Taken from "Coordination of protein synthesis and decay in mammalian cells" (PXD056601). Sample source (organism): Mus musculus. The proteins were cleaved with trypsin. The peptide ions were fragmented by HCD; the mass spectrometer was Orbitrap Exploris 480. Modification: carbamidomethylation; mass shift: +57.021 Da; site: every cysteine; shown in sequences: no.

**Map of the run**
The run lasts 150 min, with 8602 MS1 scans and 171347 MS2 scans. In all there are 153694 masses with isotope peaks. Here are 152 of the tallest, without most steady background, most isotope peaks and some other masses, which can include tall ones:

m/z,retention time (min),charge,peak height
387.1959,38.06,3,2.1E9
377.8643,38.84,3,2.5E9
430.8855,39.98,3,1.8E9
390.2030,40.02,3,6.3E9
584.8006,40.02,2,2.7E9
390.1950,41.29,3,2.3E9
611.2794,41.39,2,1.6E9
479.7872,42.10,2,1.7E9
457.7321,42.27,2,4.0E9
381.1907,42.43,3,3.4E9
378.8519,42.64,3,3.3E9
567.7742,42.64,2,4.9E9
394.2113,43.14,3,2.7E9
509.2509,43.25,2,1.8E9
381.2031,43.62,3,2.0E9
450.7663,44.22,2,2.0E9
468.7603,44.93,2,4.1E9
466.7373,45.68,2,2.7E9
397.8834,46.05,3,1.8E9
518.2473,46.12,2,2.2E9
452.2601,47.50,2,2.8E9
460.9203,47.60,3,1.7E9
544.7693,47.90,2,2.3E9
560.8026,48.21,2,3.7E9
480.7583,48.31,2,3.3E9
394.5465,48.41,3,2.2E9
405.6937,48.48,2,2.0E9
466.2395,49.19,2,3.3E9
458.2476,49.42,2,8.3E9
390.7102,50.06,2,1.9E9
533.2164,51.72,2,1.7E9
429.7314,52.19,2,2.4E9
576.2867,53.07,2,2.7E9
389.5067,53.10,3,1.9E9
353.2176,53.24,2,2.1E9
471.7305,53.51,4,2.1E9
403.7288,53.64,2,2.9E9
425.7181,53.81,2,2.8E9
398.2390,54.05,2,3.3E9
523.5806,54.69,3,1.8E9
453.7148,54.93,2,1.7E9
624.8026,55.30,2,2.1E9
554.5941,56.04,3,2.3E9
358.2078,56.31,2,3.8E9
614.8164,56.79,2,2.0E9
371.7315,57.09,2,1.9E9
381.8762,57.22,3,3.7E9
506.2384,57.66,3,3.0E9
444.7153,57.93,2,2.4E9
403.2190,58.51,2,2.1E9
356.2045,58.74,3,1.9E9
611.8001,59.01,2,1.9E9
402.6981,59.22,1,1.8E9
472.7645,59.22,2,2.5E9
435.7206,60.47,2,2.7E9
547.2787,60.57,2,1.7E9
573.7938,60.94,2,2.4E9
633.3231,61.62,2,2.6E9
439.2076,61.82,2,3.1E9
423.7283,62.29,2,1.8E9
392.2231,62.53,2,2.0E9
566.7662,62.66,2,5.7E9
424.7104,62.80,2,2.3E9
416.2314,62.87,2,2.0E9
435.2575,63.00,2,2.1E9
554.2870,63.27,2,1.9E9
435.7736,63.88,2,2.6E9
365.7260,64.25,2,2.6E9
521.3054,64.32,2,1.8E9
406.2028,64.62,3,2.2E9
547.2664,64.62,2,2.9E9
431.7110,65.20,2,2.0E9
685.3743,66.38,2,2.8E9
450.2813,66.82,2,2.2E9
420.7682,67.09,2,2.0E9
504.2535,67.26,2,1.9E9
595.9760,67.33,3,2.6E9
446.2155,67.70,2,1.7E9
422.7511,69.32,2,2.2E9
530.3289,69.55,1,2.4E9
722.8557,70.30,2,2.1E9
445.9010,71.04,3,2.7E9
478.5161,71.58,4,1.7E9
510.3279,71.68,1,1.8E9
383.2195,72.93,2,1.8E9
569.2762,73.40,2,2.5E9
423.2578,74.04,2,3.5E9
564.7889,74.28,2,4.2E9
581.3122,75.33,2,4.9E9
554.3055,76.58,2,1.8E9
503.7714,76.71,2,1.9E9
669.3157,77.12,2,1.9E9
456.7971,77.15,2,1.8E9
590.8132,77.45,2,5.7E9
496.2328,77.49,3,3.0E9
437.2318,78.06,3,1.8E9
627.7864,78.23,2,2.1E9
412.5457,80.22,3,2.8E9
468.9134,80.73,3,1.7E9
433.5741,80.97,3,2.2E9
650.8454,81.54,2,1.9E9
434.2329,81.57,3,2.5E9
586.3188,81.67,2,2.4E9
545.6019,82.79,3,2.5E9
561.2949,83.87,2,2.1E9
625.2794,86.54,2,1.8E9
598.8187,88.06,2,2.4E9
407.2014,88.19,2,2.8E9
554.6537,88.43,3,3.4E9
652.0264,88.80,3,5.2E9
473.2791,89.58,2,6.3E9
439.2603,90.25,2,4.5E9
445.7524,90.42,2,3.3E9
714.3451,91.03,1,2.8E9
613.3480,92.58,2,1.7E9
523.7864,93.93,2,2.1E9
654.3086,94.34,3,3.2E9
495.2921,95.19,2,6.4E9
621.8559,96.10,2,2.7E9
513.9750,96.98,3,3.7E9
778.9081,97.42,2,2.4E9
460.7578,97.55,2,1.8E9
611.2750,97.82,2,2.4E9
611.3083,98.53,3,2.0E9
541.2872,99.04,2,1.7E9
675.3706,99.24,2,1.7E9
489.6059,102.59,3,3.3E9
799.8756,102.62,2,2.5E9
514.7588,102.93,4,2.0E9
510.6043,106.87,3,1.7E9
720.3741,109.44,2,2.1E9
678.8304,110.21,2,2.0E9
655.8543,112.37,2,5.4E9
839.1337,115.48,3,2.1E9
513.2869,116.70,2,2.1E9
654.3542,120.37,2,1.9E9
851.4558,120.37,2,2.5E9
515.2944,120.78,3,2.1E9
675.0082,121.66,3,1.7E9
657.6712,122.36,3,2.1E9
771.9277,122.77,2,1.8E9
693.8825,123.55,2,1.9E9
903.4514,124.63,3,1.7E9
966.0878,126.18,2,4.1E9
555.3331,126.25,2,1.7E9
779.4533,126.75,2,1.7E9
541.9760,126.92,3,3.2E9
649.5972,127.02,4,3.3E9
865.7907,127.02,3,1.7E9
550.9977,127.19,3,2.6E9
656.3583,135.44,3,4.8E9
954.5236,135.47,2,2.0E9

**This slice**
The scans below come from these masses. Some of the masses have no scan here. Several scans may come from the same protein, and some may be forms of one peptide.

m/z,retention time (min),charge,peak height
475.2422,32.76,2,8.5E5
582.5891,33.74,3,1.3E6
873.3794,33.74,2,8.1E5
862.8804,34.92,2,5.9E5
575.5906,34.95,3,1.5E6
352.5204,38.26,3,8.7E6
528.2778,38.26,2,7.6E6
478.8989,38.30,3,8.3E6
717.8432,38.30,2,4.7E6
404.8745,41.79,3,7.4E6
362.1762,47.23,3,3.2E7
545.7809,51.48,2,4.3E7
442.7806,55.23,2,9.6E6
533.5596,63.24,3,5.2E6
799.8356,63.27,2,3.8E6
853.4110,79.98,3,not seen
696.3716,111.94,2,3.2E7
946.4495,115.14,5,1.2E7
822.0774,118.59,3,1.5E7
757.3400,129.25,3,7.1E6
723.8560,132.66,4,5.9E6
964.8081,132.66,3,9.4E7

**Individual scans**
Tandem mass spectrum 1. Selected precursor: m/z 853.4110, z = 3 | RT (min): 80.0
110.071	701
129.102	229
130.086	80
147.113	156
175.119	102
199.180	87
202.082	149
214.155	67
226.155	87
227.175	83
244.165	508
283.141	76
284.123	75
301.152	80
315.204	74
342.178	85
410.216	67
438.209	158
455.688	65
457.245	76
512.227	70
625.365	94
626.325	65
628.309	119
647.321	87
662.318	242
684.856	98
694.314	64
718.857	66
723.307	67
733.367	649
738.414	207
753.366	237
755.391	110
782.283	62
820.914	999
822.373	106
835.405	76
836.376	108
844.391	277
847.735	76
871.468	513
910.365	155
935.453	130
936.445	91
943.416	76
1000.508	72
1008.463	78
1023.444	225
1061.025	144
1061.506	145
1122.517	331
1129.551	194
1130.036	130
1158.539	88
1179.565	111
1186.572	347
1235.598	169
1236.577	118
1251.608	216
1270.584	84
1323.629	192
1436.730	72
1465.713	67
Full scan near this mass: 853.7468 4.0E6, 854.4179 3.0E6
Likeliest peptide: NSVHGDGDQLVIHGEEPPFTNAPK
Chance of being right: 99%
From: Tissue factor (F3, P20352)
Peak assignments:
110.071	701	Imm-H
129.102	229	y1-H2O
130.086	80	y1-NH3
147.113	156	y1
175.119	102	?
199.180	87	?
202.082	149	b2
214.155	67	?
226.155	87	y2-H2O
227.175	83	?
244.165	508	y2
283.141	76	b3-H2O
284.123	75	b3-NH3
301.152	80	b3
315.204	74	y3
342.178	85	PPF internal
410.216	67	a4
438.209	158	b4
455.688	65	b9++
457.245	76	?
512.227	70	b10++
625.365	94	?
626.325	65	?
628.309	119	PPFTNA internal
647.321	87	?
662.318	242	y12++
684.856	98	?
694.314	64	?
718.857	66	y13++
723.307	67	?
733.367	649	?
738.414	207	?
753.366	237	y21+++
755.391	110	?
782.283	62	?
820.914	999	?
822.373	106	?
835.405	76	?
836.376	108	?
844.391	277	b16++
847.735	76	precursor-NH3+++
871.468	513	y8
910.365	155	b9
935.453	130	?
936.445	91	?
943.416	76	?
1000.508	72	y9
1008.463	78	?
1023.444	225	b10
1061.025	144	?
1061.506	145	?
1122.517	331	b11
1129.551	194	y10
1130.036	130	?
1158.539	88	?
1179.565	111	?
1186.572	347	y11
1235.598	169	b12
1236.577	118	?
1251.608	216	?
1270.584	84	?
1323.629	192	y12
1436.730	72	?
1465.713	67	?

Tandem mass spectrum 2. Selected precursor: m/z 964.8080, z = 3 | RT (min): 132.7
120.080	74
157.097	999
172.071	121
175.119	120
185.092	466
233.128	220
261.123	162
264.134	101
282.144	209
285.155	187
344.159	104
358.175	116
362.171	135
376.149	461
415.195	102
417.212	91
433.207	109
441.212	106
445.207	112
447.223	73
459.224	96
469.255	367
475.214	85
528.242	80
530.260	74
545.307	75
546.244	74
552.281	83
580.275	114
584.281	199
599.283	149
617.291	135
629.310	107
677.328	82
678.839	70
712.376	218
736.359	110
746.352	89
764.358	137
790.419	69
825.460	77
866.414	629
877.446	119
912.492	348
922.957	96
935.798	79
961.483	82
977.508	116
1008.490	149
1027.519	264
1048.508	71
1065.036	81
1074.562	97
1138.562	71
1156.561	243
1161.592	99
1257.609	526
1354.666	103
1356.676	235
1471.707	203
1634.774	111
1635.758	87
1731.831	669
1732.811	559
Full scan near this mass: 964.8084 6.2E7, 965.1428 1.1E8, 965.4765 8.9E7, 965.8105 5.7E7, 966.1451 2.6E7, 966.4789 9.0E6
Likeliest peptide: SPPYTAFLGNLPYDVTEDSIKDFFR
Chance of being right: 99%
From: Eukaryotic translation initiation factor 4B (Eif4b, Q8BGD9)
Peak assignments:
120.080	74	Imm-F
157.097	999	a2
172.071	121	GN internal
175.119	120	y1
185.092	466	b2
233.128	220	PY-CO internal
261.123	162	PY internal
264.134	101	b3-H2O
282.144	209	b3
285.155	187	LGN internal
344.159	104	PYT-H2O internal
358.175	116	PPY internal
362.171	135	PYT internal
376.149	461	PYD internal
415.195	102	?
417.212	91	a4
433.207	109	PYTA internal
441.212	106	?
445.207	112	b4
447.223	73	?
459.224	96	PPYT internal
469.255	367	y3
475.214	85	PYDV internal
528.242	80	b5-H2O
530.260	74	PPYTA internal
545.307	75	?
546.244	74	?
552.281	83	?
580.275	114	PYTAF internal
584.281	199	y4
599.283	149	b6-H2O
617.291	135	b6
629.310	107	y10++
677.328	82	PPYTAF internal
678.839	70	y11++
712.376	218	y5
736.359	110	y12++
746.352	89	b7-H2O
764.358	137	b7
790.419	69	?
825.460	77	y6
866.414	629	y14++
877.446	119	b8
912.492	348	y7
922.957	96	y15++
935.798	79	y24+++
961.483	82	?
977.508	116	?
1008.490	149	y17++
1027.519	264	y8
1048.508	71	b10
1065.036	81	y18++
1074.562	97	?
1138.562	71	y19++
1156.561	243	y9
1161.592	99	b11
1257.609	526	y10
1354.666	103	y23++
1356.676	235	y11
1471.707	203	y12
1634.774	111	y13
1635.758	87	?
1731.831	669	y14
1732.811	559	?

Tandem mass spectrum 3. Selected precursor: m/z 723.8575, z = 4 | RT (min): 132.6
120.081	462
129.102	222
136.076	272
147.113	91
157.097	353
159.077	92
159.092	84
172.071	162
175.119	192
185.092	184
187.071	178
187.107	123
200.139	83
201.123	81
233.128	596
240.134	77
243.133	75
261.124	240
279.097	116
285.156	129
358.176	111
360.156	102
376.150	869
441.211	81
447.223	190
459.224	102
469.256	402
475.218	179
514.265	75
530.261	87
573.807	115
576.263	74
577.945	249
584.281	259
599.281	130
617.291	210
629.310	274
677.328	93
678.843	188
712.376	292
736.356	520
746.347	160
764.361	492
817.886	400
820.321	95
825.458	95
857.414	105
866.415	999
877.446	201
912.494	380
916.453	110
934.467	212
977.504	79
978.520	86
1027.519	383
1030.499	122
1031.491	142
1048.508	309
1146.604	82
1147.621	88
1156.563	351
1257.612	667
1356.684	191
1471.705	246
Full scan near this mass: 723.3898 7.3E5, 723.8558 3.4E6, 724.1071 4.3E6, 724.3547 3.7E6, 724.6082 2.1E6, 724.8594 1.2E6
Same neutral mass as scan 2, at another charge and at about the same time. Recurring here: scan 2's y9, y10, y10++, y11, y11++, y12, y12++ and y14++.
Likeliest peptide: SPPYTAFLGNLPYDVTEDSIKDFFR
Chance of being right: 98%
From: Eukaryotic translation initiation factor 4B (Eif4b, Q8BGD9)
Peak assignments:
120.081	462	Imm-F
129.102	222	?
136.076	272	Imm-Y
147.113	91	?
157.097	353	a2
159.077	92	?
159.092	84	?
172.071	162	GN internal
175.119	192	y1
185.092	184	b2
187.071	178	?
187.107	123	?
200.139	83	?
201.123	81	VT internal
233.128	596	PY-CO internal
240.134	77	?
243.133	75	?
261.124	240	PY internal
279.097	116	YD internal
285.156	129	LGN internal
358.176	111	PPY internal
360.156	102	?
376.150	869	PYD internal
441.211	81	?
447.223	190	?
459.224	102	PPYT internal
469.256	402	y3
475.218	179	PYDV internal
514.265	75	y8++
530.261	87	PPYTA internal
573.807	115	?
576.263	74	PYDVT internal
577.945	249	y14+++
584.281	259	y4
599.281	130	b6-H2O
617.291	210	b6
629.310	274	y10++
677.328	93	PPYTAF internal
678.843	188	y11++
712.376	292	y5
736.356	520	y12++
746.347	160	b7-H2O
764.361	492	b7
817.886	400	y13++
820.321	95	?
825.458	95	y6
857.414	105	y14-H2O++
866.415	999	y14++
877.446	201	b8
912.494	380	y7
916.453	110	b9-H2O
934.467	212	b9
977.504	79	?
978.520	86	?
1027.519	383	y8
1030.499	122	b10-H2O
1031.491	142	b10-NH3
1048.508	309	b10
1146.604	82	?
1147.621	88	?
1156.563	351	y9
1257.612	667	y10
1356.684	191	y11
1471.705	246	y12

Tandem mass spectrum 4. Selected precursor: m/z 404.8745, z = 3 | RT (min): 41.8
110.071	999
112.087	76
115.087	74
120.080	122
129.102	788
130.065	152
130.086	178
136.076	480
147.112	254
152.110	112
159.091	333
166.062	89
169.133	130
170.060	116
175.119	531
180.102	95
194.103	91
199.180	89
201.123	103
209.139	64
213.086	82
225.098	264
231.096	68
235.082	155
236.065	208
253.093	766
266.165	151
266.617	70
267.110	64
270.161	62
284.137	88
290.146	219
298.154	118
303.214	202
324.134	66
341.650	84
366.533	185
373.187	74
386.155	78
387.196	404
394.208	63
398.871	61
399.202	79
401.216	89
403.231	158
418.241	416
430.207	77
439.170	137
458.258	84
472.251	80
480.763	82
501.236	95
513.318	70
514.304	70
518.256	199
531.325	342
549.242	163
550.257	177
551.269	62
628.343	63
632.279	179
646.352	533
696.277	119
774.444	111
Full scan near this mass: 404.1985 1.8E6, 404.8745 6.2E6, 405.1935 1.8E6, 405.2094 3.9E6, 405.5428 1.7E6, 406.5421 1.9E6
Likeliest peptide: DHWKDLDRK
Chance of being right: 99%
From: Eukaryotic translation initiation factor 4B (Eif4b, Q8BGD9)
Peak assignments:
110.071	999	Imm-H
112.087	76	Imm-R-NH3
115.087	74	?
120.080	122	?
129.102	788	y1-H2O
130.065	152	?
130.086	178	y1-NH3
136.076	480	?
147.112	254	y1
152.110	112	y2++
159.091	333	Imm-W
166.062	89	?
169.133	130	?
170.060	116	?
175.119	531	?
180.102	95	?
194.103	91	?
199.180	89	?
201.123	103	?
209.139	64	?
213.086	82	?
225.098	264	a2
231.096	68	?
235.082	155	b2-H2O
236.065	208	?
253.093	766	b2
266.165	151	y4++
266.617	70	?
267.110	64	?
270.161	62	?
284.137	88	b4++
290.146	219	?
298.154	118	?
303.214	202	y2
324.134	66	?
341.650	84	b5++
366.533	185	y8+++
373.187	74	?
386.155	78	?
387.196	404	?
394.208	63	?
398.871	61	precursor-H2O+++
399.202	79	precursor-NH3+++
401.216	89	y3-NH3
403.231	158	?
418.241	416	y3
430.207	77	WKD internal
439.170	137	b3
458.258	84	?
472.251	80	y7-NH3++
480.763	82	y7++
501.236	95	?
513.318	70	y4-H2O
514.304	70	?
518.256	199	?
531.325	342	y4
549.242	163	?
550.257	177	?
551.269	62	?
628.343	63	y5-H2O
632.279	179	?
646.352	533	y5
696.277	119	?
774.444	111	y6

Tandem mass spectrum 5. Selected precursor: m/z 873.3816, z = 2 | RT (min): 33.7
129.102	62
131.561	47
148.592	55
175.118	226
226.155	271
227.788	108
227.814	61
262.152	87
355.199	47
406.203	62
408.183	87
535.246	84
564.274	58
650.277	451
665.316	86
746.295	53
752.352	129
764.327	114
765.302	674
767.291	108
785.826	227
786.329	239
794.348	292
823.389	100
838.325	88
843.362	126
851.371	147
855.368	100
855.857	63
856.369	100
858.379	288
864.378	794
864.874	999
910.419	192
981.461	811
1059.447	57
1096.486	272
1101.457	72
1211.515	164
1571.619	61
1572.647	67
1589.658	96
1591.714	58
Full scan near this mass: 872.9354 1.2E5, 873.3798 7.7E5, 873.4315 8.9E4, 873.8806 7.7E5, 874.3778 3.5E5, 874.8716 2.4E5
Likeliest peptide: SAPKEDDASASTSQSSR with a sodium ion in place of a proton (+21.982 Da); the site is not settled
Chance of being right: 90%
From: Eukaryotic translation initiation factor 4B (Eif4b, Q8BGD9)
Peak assignments:
129.102	62	?
131.561	47	?
148.592	55	?
175.118	226	y1
226.155	271	PK internal
227.788	108	?
227.814	61	?
262.152	87	y2
355.199	47	?
406.203	62	?
408.183	87	?
535.246	84	b5
564.274	58	y5
650.277	451	b6
665.316	86	y6
746.295	53	?
752.352	129	y7
764.327	114	?
765.302	674	b7
767.291	108	?
785.826	227	y15-NH3++
786.329	239	b16++
794.348	292	y15++
823.389	100	y8
838.325	88	?
843.362	126	?
851.371	147	?
855.368	100	?
855.857	63	?
856.369	100	?
858.379	288	?
864.378	794	precursor-H2O++
864.874	999	precursor-NH3++
910.419	192	y9
981.461	811	y10
1059.447	57	?
1096.486	272	y11
1101.457	72	?
1211.515	164	y12
1571.619	61	?
1572.647	67	?
1589.658	96	?
1591.714	58	?

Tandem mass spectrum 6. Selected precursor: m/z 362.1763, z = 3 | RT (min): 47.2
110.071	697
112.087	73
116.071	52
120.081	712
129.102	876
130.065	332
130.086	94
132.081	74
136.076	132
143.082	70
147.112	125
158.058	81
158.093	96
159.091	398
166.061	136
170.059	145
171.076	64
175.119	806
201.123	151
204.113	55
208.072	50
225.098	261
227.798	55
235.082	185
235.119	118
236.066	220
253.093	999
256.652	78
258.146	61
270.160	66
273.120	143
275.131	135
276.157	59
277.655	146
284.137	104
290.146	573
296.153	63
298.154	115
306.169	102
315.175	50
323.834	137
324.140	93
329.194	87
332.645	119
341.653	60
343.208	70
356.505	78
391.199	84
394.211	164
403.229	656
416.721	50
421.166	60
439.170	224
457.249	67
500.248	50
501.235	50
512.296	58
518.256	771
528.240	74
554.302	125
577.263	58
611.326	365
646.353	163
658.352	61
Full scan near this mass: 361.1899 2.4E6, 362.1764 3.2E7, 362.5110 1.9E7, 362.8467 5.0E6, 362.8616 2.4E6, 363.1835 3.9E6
Against scan 4, this peptide measures about 128.09 Da lighter. Recurring here: scan 4's b2, b3, b4++ and b5++. Moved by the same mass: that scan's y2 to 175.12 (y1 here), y3 to 290.15 (y2 here), y4 to 403.23 (y3 here), y5 to 518.26 (y4 here), y6 to 646.35 (y5 here).
Likeliest peptide: DHWKDLDR
Chance of being right: 99%
From: Eukaryotic translation initiation factor 4B (Eif4b, Q8BGD9)
Peak assignments:
110.071	697	Imm-H
112.087	73	Imm-R-NH3
116.071	52	?
120.081	712	?
129.102	876	?
130.065	332	?
130.086	94	?
132.081	74	?
136.076	132	?
143.082	70	?
147.112	125	?
158.058	81	?
158.093	96	y1-NH3
159.091	398	Imm-W
166.061	136	?
170.059	145	?
171.076	64	?
175.119	806	y1
201.123	151	?
204.113	55	?
208.072	50	?
225.098	261	a2
227.798	55	?
235.082	185	b2-H2O
235.119	118	?
236.066	220	?
253.093	999	b2
256.652	78	?
258.146	61	?
270.160	66	?
273.120	143	y2-NH3
275.131	135	b4-H2O++
276.157	59	?
277.655	146	?
284.137	104	b4++
290.146	573	y2
296.153	63	?
298.154	115	?
306.169	102	?
315.175	50	?
323.834	137	y7+++
324.140	93	?
329.194	87	?
332.645	119	b5-H2O++
341.653	60	b5++
343.208	70	?
356.505	78	precursor-NH3+++
391.199	84	?
394.211	164	?
403.229	656	y3
416.721	50	y6++
421.166	60	b3-H2O
439.170	224	b3
457.249	67	?
500.248	50	y4-H2O
501.235	50	y4-NH3
512.296	58	?
518.256	771	y4
528.240	74	?
554.302	125	?
577.263	58	?
611.326	365	?
646.353	163	y5
658.352	61	?

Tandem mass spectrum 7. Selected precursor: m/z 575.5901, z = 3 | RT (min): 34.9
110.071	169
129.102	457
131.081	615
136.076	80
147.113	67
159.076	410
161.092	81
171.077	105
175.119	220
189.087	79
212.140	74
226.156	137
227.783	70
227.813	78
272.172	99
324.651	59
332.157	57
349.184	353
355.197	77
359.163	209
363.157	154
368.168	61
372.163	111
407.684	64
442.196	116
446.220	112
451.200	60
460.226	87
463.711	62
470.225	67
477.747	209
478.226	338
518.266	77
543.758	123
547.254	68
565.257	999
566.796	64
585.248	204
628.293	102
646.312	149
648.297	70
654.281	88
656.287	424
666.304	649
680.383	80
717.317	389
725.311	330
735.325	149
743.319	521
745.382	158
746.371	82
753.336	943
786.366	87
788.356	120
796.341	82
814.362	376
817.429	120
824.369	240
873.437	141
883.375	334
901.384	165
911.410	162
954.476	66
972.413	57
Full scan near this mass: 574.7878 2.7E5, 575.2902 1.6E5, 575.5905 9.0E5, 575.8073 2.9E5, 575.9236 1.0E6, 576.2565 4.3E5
Likeliest peptide: SAPKEDDASASTSQ[Deamidated]SSR
Chance of being right: 99%
From: Eukaryotic translation initiation factor 4B (Eif4b, Q8BGD9)
Peak assignments:
110.071	169	?
129.102	457	?
131.081	615	a2
136.076	80	?
147.113	67	?
159.076	410	b2
161.092	81	ST-CO internal
171.077	105	ST-H2O internal
175.119	220	y1
189.087	79	ST internal
212.140	74	?
226.156	137	PK internal
227.783	70	?
227.813	78	?
272.172	99	?
324.651	59	y6-H2O++
332.157	57	y3-NH3
349.184	353	y3
355.197	77	PKE internal
359.163	209	?
363.157	154	b7-H2O++
368.168	61	y7-H2O++
372.163	111	b7++
407.684	64	b8++
442.196	116	b9-H2O++
446.220	112	?
451.200	60	b9++
460.226	87	?
463.711	62	?
470.225	67	PKED internal
477.747	209	?
478.226	338	y4
518.266	77	?
543.758	123	?
547.254	68	y5-H2O
565.257	999	y5
566.796	64	?
585.248	204	PKEDD internal
628.293	102	b6
646.312	149	?
648.297	70	y6-H2O
654.281	88	?
656.287	424	PKEDDA internal
666.304	649	y6
680.383	80	?
717.317	389	?
725.311	330	b7-H2O
735.325	149	y14++
743.319	521	b7
745.382	158	?
746.371	82	?
753.336	943	y7
786.366	87	a8
788.356	120	?
796.341	82	b8-H2O
814.362	376	b8
817.429	120	?
824.369	240	y8
873.437	141	?
883.375	334	b9-H2O
901.384	165	b9
911.410	162	y9
954.476	66	?
972.413	57	b10

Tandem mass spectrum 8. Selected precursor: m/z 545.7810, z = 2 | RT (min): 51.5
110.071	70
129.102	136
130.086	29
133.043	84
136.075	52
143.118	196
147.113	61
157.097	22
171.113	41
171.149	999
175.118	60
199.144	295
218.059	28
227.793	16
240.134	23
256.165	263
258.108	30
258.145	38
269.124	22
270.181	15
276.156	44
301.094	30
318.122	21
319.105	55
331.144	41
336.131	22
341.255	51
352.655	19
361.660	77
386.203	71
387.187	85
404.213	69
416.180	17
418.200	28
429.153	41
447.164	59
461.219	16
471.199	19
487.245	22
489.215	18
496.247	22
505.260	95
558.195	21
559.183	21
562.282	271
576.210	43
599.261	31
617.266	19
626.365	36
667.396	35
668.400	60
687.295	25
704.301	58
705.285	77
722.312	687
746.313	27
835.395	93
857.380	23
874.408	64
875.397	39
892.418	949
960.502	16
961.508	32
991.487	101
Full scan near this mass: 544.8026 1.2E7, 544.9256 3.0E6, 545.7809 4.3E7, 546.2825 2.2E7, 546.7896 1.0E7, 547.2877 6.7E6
Likeliest peptide: VVGICGTQEK
Chance of being right: 99%
From: Prostaglandin reductase 2 (Ptgr2, Q8VDQ1)
Peak assignments:
110.071	70	?
129.102	136	y1-H2O
130.086	29	y1-NH3
133.043	84	Imm-C(cam)
136.075	52	?
143.118	196	GI-CO internal
147.113	61	y1
157.097	22	VG internal
171.113	41	GI internal
171.149	999	a2
175.118	60	?
199.144	295	b2
218.059	28	CG internal
227.793	16	?
240.134	23	?
256.165	263	b3
258.108	30	QE internal
258.145	38	y2-H2O
269.124	22	?
270.181	15	VGI internal
276.156	44	y2
301.094	30	CGT-H2O internal
318.122	21	?
319.105	55	CGT internal
331.144	41	GIC internal
336.131	22	?
341.255	51	?
352.655	19	y6-H2O++
361.660	77	y6++
386.203	71	y3-H2O
387.187	85	y3-NH3
404.213	69	y3
416.180	17	GTQE internal
418.200	28	y7++
429.153	41	?
447.164	59	CGTQ internal
461.219	16	?
471.199	19	?
487.245	22	y4-H2O
489.215	18	?
496.247	22	y9++
505.260	95	y4
558.195	21	?
559.183	21	?
562.282	271	y5
576.210	43	?
599.261	31	?
617.266	19	?
626.365	36	?
667.396	35	?
668.400	60	?
687.295	25	?
704.301	58	y6-H2O
705.285	77	y6-NH3
722.312	687	y6
746.313	27	?
835.395	93	y7
857.380	23	?
874.408	64	y8-H2O
875.397	39	y8-NH3
892.418	949	y8
960.502	16	?
961.508	32	?
991.487	101	y9

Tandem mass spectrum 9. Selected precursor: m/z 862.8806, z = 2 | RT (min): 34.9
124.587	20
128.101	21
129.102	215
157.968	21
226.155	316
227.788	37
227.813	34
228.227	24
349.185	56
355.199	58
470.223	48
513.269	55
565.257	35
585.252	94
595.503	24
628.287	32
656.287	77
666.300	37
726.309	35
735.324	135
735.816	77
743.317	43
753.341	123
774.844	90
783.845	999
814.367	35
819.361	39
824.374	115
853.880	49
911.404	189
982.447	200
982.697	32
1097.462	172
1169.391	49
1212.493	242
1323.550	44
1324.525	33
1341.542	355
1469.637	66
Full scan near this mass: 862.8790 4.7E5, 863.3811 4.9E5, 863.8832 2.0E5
The same neutral mass as scan 7, in a different charge state and at about the same time. Recurring here: scan 7's b8, y3, y5, y6, y7, y8, y9 and y14++.
Likeliest peptide: SAPKEDDASASTSQ[Deamidated]SSR
Chance of being right: 98%
From: Eukaryotic translation initiation factor 4B (Eif4b, Q8BGD9)
Peak assignments:
124.587	20	?
128.101	21	?
129.102	215	?
157.968	21	?
226.155	316	PK internal
227.788	37	?
227.813	34	?
228.227	24	?
349.185	56	y3
355.199	58	PKE internal
470.223	48	PKED internal
513.269	55	b5
565.257	35	y5
585.252	94	PKEDD internal
595.503	24	?
628.287	32	b6
656.287	77	PKEDDA internal
666.300	37	y6
726.309	35	y14-H2O++
735.324	135	y14++
735.816	77	?
743.317	43	b7
753.341	123	y7
774.844	90	y15-H2O++
783.845	999	y15++
814.367	35	b8
819.361	39	y16++
824.374	115	y8
853.880	49	precursor-H2O++
911.404	189	y9
982.447	200	y10
982.697	32	?
1097.462	172	y11
1169.391	49	?
1212.493	242	y12
1323.550	44	y13-H2O
1324.525	33	y13-NH3
1341.542	355	y13
1469.637	66	y14

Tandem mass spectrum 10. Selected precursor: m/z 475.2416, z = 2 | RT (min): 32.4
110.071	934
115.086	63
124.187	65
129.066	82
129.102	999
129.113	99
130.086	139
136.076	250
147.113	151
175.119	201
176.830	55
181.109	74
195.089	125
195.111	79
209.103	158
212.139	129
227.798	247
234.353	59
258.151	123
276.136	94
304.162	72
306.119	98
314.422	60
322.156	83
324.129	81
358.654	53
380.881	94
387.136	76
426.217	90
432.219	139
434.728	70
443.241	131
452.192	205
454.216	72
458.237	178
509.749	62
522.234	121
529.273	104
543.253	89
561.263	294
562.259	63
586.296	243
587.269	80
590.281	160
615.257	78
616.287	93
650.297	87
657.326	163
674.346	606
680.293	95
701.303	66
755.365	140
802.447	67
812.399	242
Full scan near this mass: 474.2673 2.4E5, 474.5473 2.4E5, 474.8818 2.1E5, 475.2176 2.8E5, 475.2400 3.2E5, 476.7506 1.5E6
Likeliest peptide: M[Oxidation]KLEQER
Chance of being right: 99%
From: Arginine and glutamate-rich protein 1 (Arglu1, Q3UL36)
Peak assignments:
110.071	934	?
115.086	63	?
124.187	65	?
129.066	82	?
129.102	999	?
129.113	99	Imm-R
130.086	139	?
136.076	250	?
147.113	151	?
175.119	201	y1
176.830	55	?
181.109	74	?
195.089	125	?
195.111	79	?
209.103	158	?
212.139	129	b2-CH4SO
227.798	247	?
234.353	59	?
258.151	123	?
276.136	94	b2
304.162	72	y2
306.119	98	?
314.422	60	?
322.156	83	?
324.129	81	?
358.654	53	?
380.881	94	?
387.136	76	?
426.217	90	?
432.219	139	y3
434.728	70	?
443.241	131	precursor-CH4SO++
452.192	205	?
454.216	72	?
458.237	178	?
509.749	62	?
522.234	121	?
529.273	104	?
543.253	89	y4-H2O
561.263	294	y4
562.259	63	?
586.296	243	?
587.269	80	?
590.281	160	?
615.257	78	?
616.287	93	?
650.297	87	?
657.326	163	y5-NH3
674.346	606	y5
680.293	95	?
701.303	66	?
755.365	140	?
802.447	67	y6
812.399	242	?

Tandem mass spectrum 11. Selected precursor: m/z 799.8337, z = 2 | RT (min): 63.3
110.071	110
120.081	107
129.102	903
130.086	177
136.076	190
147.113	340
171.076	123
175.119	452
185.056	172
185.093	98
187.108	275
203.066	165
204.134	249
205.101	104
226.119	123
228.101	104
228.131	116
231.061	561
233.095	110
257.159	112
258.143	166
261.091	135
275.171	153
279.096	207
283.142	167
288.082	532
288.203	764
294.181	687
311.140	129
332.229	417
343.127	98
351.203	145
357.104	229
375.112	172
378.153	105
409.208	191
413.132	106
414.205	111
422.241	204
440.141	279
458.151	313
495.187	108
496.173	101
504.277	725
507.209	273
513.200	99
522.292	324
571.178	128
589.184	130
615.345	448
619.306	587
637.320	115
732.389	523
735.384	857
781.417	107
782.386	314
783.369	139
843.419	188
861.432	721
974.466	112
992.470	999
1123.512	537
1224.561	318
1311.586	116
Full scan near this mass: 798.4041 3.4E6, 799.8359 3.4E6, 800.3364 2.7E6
Likeliest peptide: DDGSTMMEIDGDKGK
Chance of being right: 99%
From: Actin-like protein 6A (Actl6a, Q9Z2N8)
Peak assignments:
110.071	110	?
120.081	107	?
129.102	903	y1-H2O
130.086	177	y1-NH3
136.076	190	?
147.113	340	y1
171.076	123	?
175.119	452	?
185.056	172	?
185.093	98	?
187.108	275	y2-NH3
203.066	165	a2
204.134	249	y2
205.101	104	TM-CO internal
226.119	123	?
228.101	104	?
228.131	116	?
231.061	561	b2
233.095	110	TM internal
257.159	112	?
258.143	166	?
261.091	135	ME internal
275.171	153	?
279.096	207	?
283.142	167	?
288.082	532	b3
288.203	764	?
294.181	687	?
311.140	129	?
332.229	417	y3
343.127	98	?
351.203	145	?
357.104	229	b4-H2O
375.112	172	b4
378.153	105	?
409.208	191	?
413.132	106	?
414.205	111	?
422.241	204	?
440.141	279	?
458.151	313	b5-H2O
495.187	108	?
496.173	101	?
504.277	725	y5
507.209	273	?
513.200	99	?
522.292	324	?
571.178	128	?
589.184	130	?
615.345	448	?
619.306	587	y6
637.320	115	?
732.389	523	y7
735.384	857	?
781.417	107	?
782.386	314	?
783.369	139	?
843.419	188	y8-H2O
861.432	721	y8
974.466	112	y9-H2O
992.470	999	y9
1123.512	537	y10
1224.561	318	y11
1311.586	116	y12

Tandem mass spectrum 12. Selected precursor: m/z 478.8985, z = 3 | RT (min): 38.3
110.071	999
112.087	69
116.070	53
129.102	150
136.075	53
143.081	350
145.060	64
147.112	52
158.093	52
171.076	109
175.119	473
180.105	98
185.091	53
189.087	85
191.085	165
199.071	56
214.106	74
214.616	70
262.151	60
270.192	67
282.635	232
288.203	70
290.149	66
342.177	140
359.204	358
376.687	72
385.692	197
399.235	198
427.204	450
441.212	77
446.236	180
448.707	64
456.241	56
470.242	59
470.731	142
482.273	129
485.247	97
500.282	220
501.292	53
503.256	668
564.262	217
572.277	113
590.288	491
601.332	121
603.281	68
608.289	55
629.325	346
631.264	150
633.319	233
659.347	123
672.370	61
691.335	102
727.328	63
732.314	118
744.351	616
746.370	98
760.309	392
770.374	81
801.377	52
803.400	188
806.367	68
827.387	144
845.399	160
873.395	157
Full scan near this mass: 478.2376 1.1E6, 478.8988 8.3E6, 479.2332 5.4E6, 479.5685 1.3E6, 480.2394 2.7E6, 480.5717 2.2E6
Likeliest peptide: RLETEDTSGSPSR
Chance of being right: 99%
From: Lamin-B2 (Lmnb2, P21619)
Peak assignments:
110.071	999	?
112.087	69	Imm-R-NH3
116.070	53	?
129.102	150	?
136.075	53	?
143.081	350	?
145.060	64	SG internal
147.112	52	?
158.093	52	y1-NH3
171.076	109	TS-H2O internal
175.119	473	y1
180.105	98	y3++
185.091	53	SP internal
189.087	85	TS internal
191.085	165	?
199.071	56	?
214.106	74	?
214.616	70	y4-H2O++
262.151	60	y2
270.192	67	b2
282.635	232	?
288.203	70	?
290.149	66	?
342.177	140	y3-NH3
359.204	358	y3
376.687	72	?
385.692	197	?
399.235	198	b3
427.204	450	?
441.212	77	?
446.236	180	y4
448.707	64	?
456.241	56	?
470.242	59	?
470.731	142	?
482.273	129	b4-H2O
485.247	97	y5-H2O
500.282	220	b4
501.292	53	?
503.256	668	y5
564.262	217	?
572.277	113	y6-H2O
590.288	491	y6
601.332	121	a5
603.281	68	?
608.289	55	?
629.325	346	b5
631.264	150	?
633.319	233	?
659.347	123	?
672.370	61	?
691.335	102	y7
727.328	63	b6-NH3
732.314	118	?
744.351	616	b6
746.370	98	?
760.309	392	?
770.374	81	?
801.377	52	?
803.400	188	?
806.367	68	y8
827.387	144	b7-H2O
845.399	160	b7
873.395	157	?

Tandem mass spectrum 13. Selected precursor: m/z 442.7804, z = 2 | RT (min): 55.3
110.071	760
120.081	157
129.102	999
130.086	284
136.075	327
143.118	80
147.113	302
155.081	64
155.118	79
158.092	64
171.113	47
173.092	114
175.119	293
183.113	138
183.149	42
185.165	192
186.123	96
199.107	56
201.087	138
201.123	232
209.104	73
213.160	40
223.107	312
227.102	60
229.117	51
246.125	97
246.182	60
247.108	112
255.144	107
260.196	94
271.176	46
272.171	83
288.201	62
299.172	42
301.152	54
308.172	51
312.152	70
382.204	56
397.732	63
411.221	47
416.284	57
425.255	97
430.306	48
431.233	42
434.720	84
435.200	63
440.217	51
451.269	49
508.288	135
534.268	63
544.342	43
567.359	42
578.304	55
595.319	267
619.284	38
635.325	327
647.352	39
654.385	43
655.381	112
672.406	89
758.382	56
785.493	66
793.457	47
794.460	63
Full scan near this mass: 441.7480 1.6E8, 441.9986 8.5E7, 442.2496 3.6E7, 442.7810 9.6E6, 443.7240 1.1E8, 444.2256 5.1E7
Likeliest peptide: VLQQGIVK
Chance of being right: 99%
From: Actin-like protein 6A (Actl6a, Q9Z2N8) (or a close relative)
Peak assignments:
110.071	760	?
120.081	157	?
129.102	999	y1-H2O
130.086	284	y1-NH3
136.075	327	?
143.118	80	?
147.113	302	y1
155.081	64	?
155.118	79	?
158.092	64	?
171.113	47	?
173.092	114	?
175.119	293	?
183.113	138	?
183.149	42	?
185.165	192	a2
186.123	96	?
199.107	56	?
201.087	138	?
201.123	232	?
209.104	73	?
213.160	40	b2
223.107	312	?
227.102	60	?
229.117	51	?
246.125	97	?
246.182	60	y2
247.108	112	?
255.144	107	?
260.196	94	?
271.176	46	?
272.171	83	?
288.201	62	?
299.172	42	?
301.152	54	?
308.172	51	?
312.152	70	?
382.204	56	?
397.732	63	?
411.221	47	?
416.284	57	y4
425.255	97	?
430.306	48	?
431.233	42	?
434.720	84	?
435.200	63	?
440.217	51	?
451.269	49	b4-H2O
508.288	135	b5-H2O
534.268	63	?
544.342	43	y5
567.359	42	?
578.304	55	?
595.319	267	?
619.284	38	?
635.325	327	?
647.352	39	?
654.385	43	?
655.381	112	y6-NH3
672.406	89	y6
758.382	56	?
785.493	66	y7
793.457	47	?
794.460	63	?

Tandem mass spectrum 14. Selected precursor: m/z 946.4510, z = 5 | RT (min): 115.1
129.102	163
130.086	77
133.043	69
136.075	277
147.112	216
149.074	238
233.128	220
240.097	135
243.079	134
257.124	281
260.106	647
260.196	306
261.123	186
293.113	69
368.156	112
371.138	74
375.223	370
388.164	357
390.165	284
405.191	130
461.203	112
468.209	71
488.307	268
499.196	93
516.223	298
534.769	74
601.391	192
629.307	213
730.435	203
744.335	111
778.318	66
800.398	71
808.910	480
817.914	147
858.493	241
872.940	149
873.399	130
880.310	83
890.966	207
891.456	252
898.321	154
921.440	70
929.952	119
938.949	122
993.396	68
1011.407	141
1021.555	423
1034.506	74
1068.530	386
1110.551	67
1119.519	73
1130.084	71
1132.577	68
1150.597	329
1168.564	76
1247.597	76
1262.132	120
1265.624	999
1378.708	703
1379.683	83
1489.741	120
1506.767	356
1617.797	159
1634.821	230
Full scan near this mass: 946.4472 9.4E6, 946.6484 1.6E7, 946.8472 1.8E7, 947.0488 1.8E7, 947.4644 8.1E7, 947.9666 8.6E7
Likeliest peptide: no peptide assigned

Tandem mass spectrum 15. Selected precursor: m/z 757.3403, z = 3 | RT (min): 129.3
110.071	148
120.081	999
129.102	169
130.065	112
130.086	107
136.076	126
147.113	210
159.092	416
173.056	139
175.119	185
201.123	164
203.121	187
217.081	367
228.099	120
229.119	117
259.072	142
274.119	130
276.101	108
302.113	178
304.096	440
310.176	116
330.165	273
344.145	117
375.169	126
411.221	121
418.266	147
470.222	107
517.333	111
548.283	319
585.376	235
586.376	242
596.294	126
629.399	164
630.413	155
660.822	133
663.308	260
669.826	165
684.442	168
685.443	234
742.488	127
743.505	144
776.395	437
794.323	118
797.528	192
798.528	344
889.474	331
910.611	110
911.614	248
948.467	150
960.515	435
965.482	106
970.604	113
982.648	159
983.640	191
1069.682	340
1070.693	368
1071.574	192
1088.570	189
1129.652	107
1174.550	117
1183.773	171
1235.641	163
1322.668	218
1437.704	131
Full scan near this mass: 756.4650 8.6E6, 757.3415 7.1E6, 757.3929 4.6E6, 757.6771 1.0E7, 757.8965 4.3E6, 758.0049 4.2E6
Likeliest peptide: N[Deamidated]GMVEDWDSFQAILDHTYK
Chance of being right: 95%
From: Actin-like protein 6A (Actl6a, Q9Z2N8)
Peak assignments:
110.071	148	Imm-H
120.081	999	Imm-F
129.102	169	y1-H2O
130.065	112	?
130.086	107	y1-NH3
136.076	126	Imm-Y
147.113	210	y1
159.092	416	Imm-W
173.056	139	b2
175.119	185	?
201.123	164	VE-CO internal
203.121	187	?
217.081	367	?
228.099	120	?
229.119	117	VE internal
259.072	142	?
274.119	130	DW-CO internal
276.101	108	a3
302.113	178	DW internal
304.096	440	b3
310.176	116	y2
330.165	273	?
344.145	117	VED internal
375.169	126	?
411.221	121	y3
418.266	147	?
470.222	107	?
517.333	111	?
548.283	319	y4
585.376	235	?
586.376	242	?
596.294	126	?
629.399	164	?
630.413	155	?
660.822	133	?
663.308	260	y5
669.826	165	?
684.442	168	?
685.443	234	?
742.488	127	?
743.505	144	?
776.395	437	y6
794.323	118	?
797.528	192	?
798.528	344	?
889.474	331	y7
910.611	110	?
911.614	248	?
948.467	150	?
960.515	435	y8
965.482	106	?
970.604	113	?
982.648	159	?
983.640	191	?
1069.682	340	?
1070.693	368	?
1071.574	192	?
1088.570	189	y9
1129.652	107	?
1174.550	117	?
1183.773	171	?
1235.641	163	y10
1322.668	218	y11
1437.704	131	y12

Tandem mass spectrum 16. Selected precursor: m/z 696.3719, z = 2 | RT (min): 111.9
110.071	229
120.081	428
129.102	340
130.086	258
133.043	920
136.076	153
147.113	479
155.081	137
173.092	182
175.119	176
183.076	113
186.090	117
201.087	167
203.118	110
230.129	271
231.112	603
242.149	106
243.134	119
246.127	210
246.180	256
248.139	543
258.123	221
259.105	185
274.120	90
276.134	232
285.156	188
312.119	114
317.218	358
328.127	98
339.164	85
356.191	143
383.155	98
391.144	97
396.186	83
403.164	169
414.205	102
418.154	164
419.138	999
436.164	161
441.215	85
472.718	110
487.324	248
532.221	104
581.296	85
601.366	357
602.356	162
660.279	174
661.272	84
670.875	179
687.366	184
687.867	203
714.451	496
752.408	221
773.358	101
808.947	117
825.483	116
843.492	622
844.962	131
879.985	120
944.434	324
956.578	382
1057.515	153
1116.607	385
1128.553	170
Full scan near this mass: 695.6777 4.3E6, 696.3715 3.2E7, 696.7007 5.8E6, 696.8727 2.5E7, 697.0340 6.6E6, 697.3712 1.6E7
Likeliest peptide: QFCLELNGLAVK
Chance of being right: 99%
From: MOB-like protein phocein (Mob4, Q6PEB6)
Peak assignments:
110.071	229	?
120.081	428	Imm-F
129.102	340	y1-H2O
130.086	258	y1-NH3
133.043	920	Imm-C(cam)
136.076	153	?
147.113	479	y1
155.081	137	?
173.092	182	?
175.119	176	?
183.076	113	?
186.090	117	?
201.087	167	?
203.118	110	?
230.129	271	?
231.112	603	?
242.149	106	GLA internal
243.134	119	LE internal
246.127	210	CL-CO internal
246.180	256	y2
248.139	543	a2
258.123	221	b2-H2O
259.105	185	b2-NH3
274.120	90	CL internal
276.134	232	b2
285.156	188	LNG internal
312.119	114	?
317.218	358	y3
328.127	98	?
339.164	85	?
356.191	143	NGLA internal
383.155	98	?
391.144	97	?
396.186	83	?
403.164	169	CLE internal
414.205	102	?
418.154	164	b3-H2O
419.138	999	b3-NH3
436.164	161	b3
441.215	85	?
472.718	110	?
487.324	248	y5
532.221	104	b4-NH3
581.296	85	?
601.366	357	y6
602.356	162	?
660.279	174	b5-H2O
661.272	84	?
670.875	179	?
687.366	184	precursor-H2O++
687.867	203	precursor-H2O++ 13C
714.451	496	y7
752.408	221	?
773.358	101	b6-H2O
808.947	117	?
825.483	116	y8-H2O
843.492	622	y8
844.962	131	?
879.985	120	?
944.434	324	b8-H2O
956.578	382	y9
1057.515	153	b9-H2O
1116.607	385	y10
1128.553	170	b10-H2O

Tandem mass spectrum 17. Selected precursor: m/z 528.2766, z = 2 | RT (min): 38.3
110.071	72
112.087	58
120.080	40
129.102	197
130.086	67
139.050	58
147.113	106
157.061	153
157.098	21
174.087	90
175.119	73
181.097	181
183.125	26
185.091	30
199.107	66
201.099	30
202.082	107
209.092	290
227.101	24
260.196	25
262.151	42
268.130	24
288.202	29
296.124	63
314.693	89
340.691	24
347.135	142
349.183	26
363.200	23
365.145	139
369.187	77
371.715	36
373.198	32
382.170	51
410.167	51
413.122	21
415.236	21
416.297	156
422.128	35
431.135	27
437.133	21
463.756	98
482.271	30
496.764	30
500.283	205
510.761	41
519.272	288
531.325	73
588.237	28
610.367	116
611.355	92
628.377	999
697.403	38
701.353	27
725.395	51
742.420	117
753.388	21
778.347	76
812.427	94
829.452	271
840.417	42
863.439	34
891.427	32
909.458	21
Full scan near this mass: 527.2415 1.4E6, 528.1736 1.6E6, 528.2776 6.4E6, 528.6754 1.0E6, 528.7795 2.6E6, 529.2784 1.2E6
Likeliest peptide: EPSNPDRLK
Chance of being right: 99%
From: Eukaryotic translation initiation factor 4B (Eif4b, Q8BGD9)
Peak assignments:
110.071	72	?
112.087	58	Imm-R-NH3
120.080	40	?
129.102	197	y1-H2O
130.086	67	y1-NH3
139.050	58	?
147.113	106	y1
157.061	153	?
157.098	21	PS-CO internal
174.087	90	SN-CO internal
175.119	73	?
181.097	181	?
183.125	26	?
185.091	30	PS internal
199.107	66	a2
201.099	30	?
202.082	107	SN internal
209.092	290	b2-H2O
227.101	24	b2
260.196	25	y2
262.151	42	?
268.130	24	?
288.202	29	?
296.124	63	b3-H2O
314.693	89	y5++
340.691	24	?
347.135	142	?
349.183	26	?
363.200	23	y6-NH3++
365.145	139	?
369.187	77	PDR internal
371.715	36	y6++
373.198	32	?
382.170	51	?
410.167	51	b4-H2O
413.122	21	?
415.236	21	?
416.297	156	y3
422.128	35	?
431.135	27	?
437.133	21	?
463.756	98	y8++
482.271	30	PDRL internal
496.764	30	?
500.283	205	?
510.761	41	?
519.272	288	precursor-H2O++
531.325	73	y4
588.237	28	?
610.367	116	y5-H2O
611.355	92	y5-NH3
628.377	999	y5
697.403	38	?
701.353	27	?
725.395	51	y6-NH3
742.420	117	y6
753.388	21	?
778.347	76	b7-H2O
812.427	94	y7-NH3
829.452	271	y7
840.417	42	?
863.439	34	?
891.427	32	b8-H2O
909.458	21	?

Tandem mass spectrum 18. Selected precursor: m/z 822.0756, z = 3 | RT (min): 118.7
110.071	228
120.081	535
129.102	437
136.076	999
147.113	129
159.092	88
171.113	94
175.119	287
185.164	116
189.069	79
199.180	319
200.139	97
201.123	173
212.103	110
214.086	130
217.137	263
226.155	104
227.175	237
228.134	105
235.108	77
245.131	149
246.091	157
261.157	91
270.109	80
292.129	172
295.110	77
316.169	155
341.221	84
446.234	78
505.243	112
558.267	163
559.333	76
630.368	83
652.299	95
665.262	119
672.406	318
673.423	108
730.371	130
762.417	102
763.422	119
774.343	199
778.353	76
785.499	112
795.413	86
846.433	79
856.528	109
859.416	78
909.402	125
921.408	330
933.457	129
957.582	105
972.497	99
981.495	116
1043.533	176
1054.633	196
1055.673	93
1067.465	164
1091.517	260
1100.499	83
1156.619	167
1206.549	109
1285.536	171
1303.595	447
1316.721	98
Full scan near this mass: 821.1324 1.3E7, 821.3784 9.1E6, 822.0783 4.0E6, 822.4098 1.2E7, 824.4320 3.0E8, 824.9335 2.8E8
Likeliest peptide: AGYAGEDCPKVDFPTAIGVVLER
Chance of being right: 90%
From: Actin-like protein 6A (Actl6a, Q9Z2N8)
Peak assignments:
110.071	228	?
120.081	535	Imm-F
129.102	437	?
136.076	999	Imm-Y
147.113	129	?
159.092	88	?
171.113	94	?
175.119	287	y1
185.164	116	?
189.069	79	?
199.180	319	?
200.139	97	?
201.123	173	?
212.103	110	?
214.086	130	?
217.137	263	?
226.155	104	?
227.175	237	?
228.134	105	?
235.108	77	?
245.131	149	?
246.091	157	?
261.157	91	?
270.109	80	?
292.129	172	b3
295.110	77	?
316.169	155	?
341.221	84	AIGV internal
446.234	78	?
505.243	112	?
558.267	163	?
559.333	76	?
630.368	83	?
652.299	95	?
665.262	119	?
672.406	318	y6
673.423	108	?
730.371	130	?
762.417	102	?
763.422	119	?
774.343	199	?
778.353	76	?
785.499	112	y7
795.413	86	?
846.433	79	?
856.528	109	y8
859.416	78	?
909.402	125	?
921.408	330	?
933.457	129	?
957.582	105	y9
972.497	99	?
981.495	116	?
1043.533	176	?
1054.633	196	y10
1055.673	93	?
1067.465	164	?
1091.517	260	?
1100.499	83	?
1156.619	167	?
1206.549	109	?
1285.536	171	?
1303.595	447	?
1316.721	98	y12

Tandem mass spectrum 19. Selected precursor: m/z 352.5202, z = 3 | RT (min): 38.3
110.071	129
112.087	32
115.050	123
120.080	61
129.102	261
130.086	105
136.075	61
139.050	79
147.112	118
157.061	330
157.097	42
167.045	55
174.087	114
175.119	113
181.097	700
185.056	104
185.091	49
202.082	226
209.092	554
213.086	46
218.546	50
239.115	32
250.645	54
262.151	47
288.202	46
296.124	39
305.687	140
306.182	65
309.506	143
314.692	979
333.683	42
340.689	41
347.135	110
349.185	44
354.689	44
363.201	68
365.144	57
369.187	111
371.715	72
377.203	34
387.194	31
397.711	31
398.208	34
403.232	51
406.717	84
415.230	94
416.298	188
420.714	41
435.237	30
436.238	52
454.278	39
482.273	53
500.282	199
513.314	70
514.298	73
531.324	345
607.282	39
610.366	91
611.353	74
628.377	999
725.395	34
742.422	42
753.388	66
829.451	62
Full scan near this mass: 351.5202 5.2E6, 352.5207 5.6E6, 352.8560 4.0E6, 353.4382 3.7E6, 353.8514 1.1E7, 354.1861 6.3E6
Same neutral mass as scan 17, in a different charge state and at about the same time. Shared peaks include that scan's y1, y3, y4, y5, y5++, y6, y6++ and y7.
Likeliest peptide: EPSNPDRLK
Chance of being right: 99%
From: Eukaryotic translation initiation factor 4B (Eif4b, Q8BGD9)
Peak assignments:
110.071	129	?
112.087	32	Imm-R-NH3
115.050	123	?
120.080	61	?
129.102	261	y1-H2O
130.086	105	y1-NH3
136.075	61	?
139.050	79	?
147.112	118	y1
157.061	330	?
157.097	42	PS-CO internal
167.045	55	?
174.087	114	SN-CO internal
175.119	113	?
181.097	700	?
185.056	104	?
185.091	49	PS internal
202.082	226	SN internal
209.092	554	b2-H2O
213.086	46	PD internal
218.546	50	?
239.115	32	?
250.645	54	?
262.151	47	?
288.202	46	?
296.124	39	b3-H2O
305.687	140	y5-H2O++
306.182	65	y5-NH3++
309.506	143	y8+++
314.692	979	y5++
333.683	42	?
340.689	41	?
347.135	110	?
349.185	44	?
354.689	44	?
363.201	68	y6-NH3++
365.144	57	?
369.187	111	PDR internal
371.715	72	y6++
377.203	34	?
387.194	31	?
397.711	31	?
398.208	34	?
403.232	51	?
406.717	84	y7-NH3++
415.230	94	y7++
416.298	188	y3
420.714	41	?
435.237	30	?
436.238	52	?
454.278	39	?
482.273	53	PDRL internal
500.282	199	?
513.314	70	y4-H2O
514.298	73	y4-NH3
531.324	345	y4
607.282	39	?
610.366	91	y5-H2O
611.353	74	y5-NH3
628.377	999	y5
725.395	34	y6-NH3
742.422	42	y6
753.388	66	?
829.451	62	y7

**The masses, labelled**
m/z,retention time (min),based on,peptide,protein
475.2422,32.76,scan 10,M[Oxidation]KLEQER,Arglu1
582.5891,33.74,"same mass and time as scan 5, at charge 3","SAPKEDDASASTSQSSR, carrying a sodium ion in place of a proton (+21.982 Da) at an undetermined site",Eif4b
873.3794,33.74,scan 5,SAPKEDDASASTSQSSR + a sodium ion in place of a proton (+21.982 Da) (site open),Eif4b
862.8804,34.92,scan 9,SAPKEDDASASTSQ[Deamidated]SSR,Eif4b
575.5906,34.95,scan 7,SAPKEDDASASTSQ[Deamidated]SSR,Eif4b
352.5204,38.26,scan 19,EPSNPDRLK,Eif4b
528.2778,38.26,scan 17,EPSNPDRLK,Eif4b
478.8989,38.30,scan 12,RLETEDTSGSPSR,Lmnb2
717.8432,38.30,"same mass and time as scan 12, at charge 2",RLETEDTSGSPSR,Lmnb2
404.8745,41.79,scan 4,DHWKDLDRK,Eif4b
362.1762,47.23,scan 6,DHWKDLDR,Eif4b
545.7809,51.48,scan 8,VVGICGTQEK,Ptgr2
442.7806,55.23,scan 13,VLQQGIVK,Actl6a (or a close relative)
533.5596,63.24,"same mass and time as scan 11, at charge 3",DDGSTMMEIDGDKGK,Actl6a
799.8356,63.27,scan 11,DDGSTMMEIDGDKGK,Actl6a
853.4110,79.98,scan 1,NSVHGDGDQLVIHGEEPPFTNAPK,F3
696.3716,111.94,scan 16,QFCLELNGLAVK,Mob4
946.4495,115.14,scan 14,unassigned,-
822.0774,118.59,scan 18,AGYAGEDCPKVDFPTAIGVVLER,Actl6a
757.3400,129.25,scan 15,N[Deamidated]GMVEDWDSFQAILDHTYK,Actl6a
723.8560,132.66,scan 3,SPPYTAFLGNLPYDVTEDSIKDFFR,Eif4b
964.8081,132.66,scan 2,SPPYTAFLGNLPYDVTEDSIKDFFR,Eif4b

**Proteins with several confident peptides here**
- Scans 2, 3, 4, 5, 6, 7, 9, 17 and 19: 5 peptides of Eukaryotic translation initiation factor 4B (Eif4b, Q8BGD9). These scans cover residues 93-117, 129-137, 340-356 and 554-562 of its 611 residues.
- Scans 11, 13, 15 and 18: 4 peptides of Actin-like protein 6A (Actl6a, Q9Z2N8). These scans cover residues 25-62, 90-108 and 187-194 of its 429 residues. 1 of the peptides could also come from a close relative.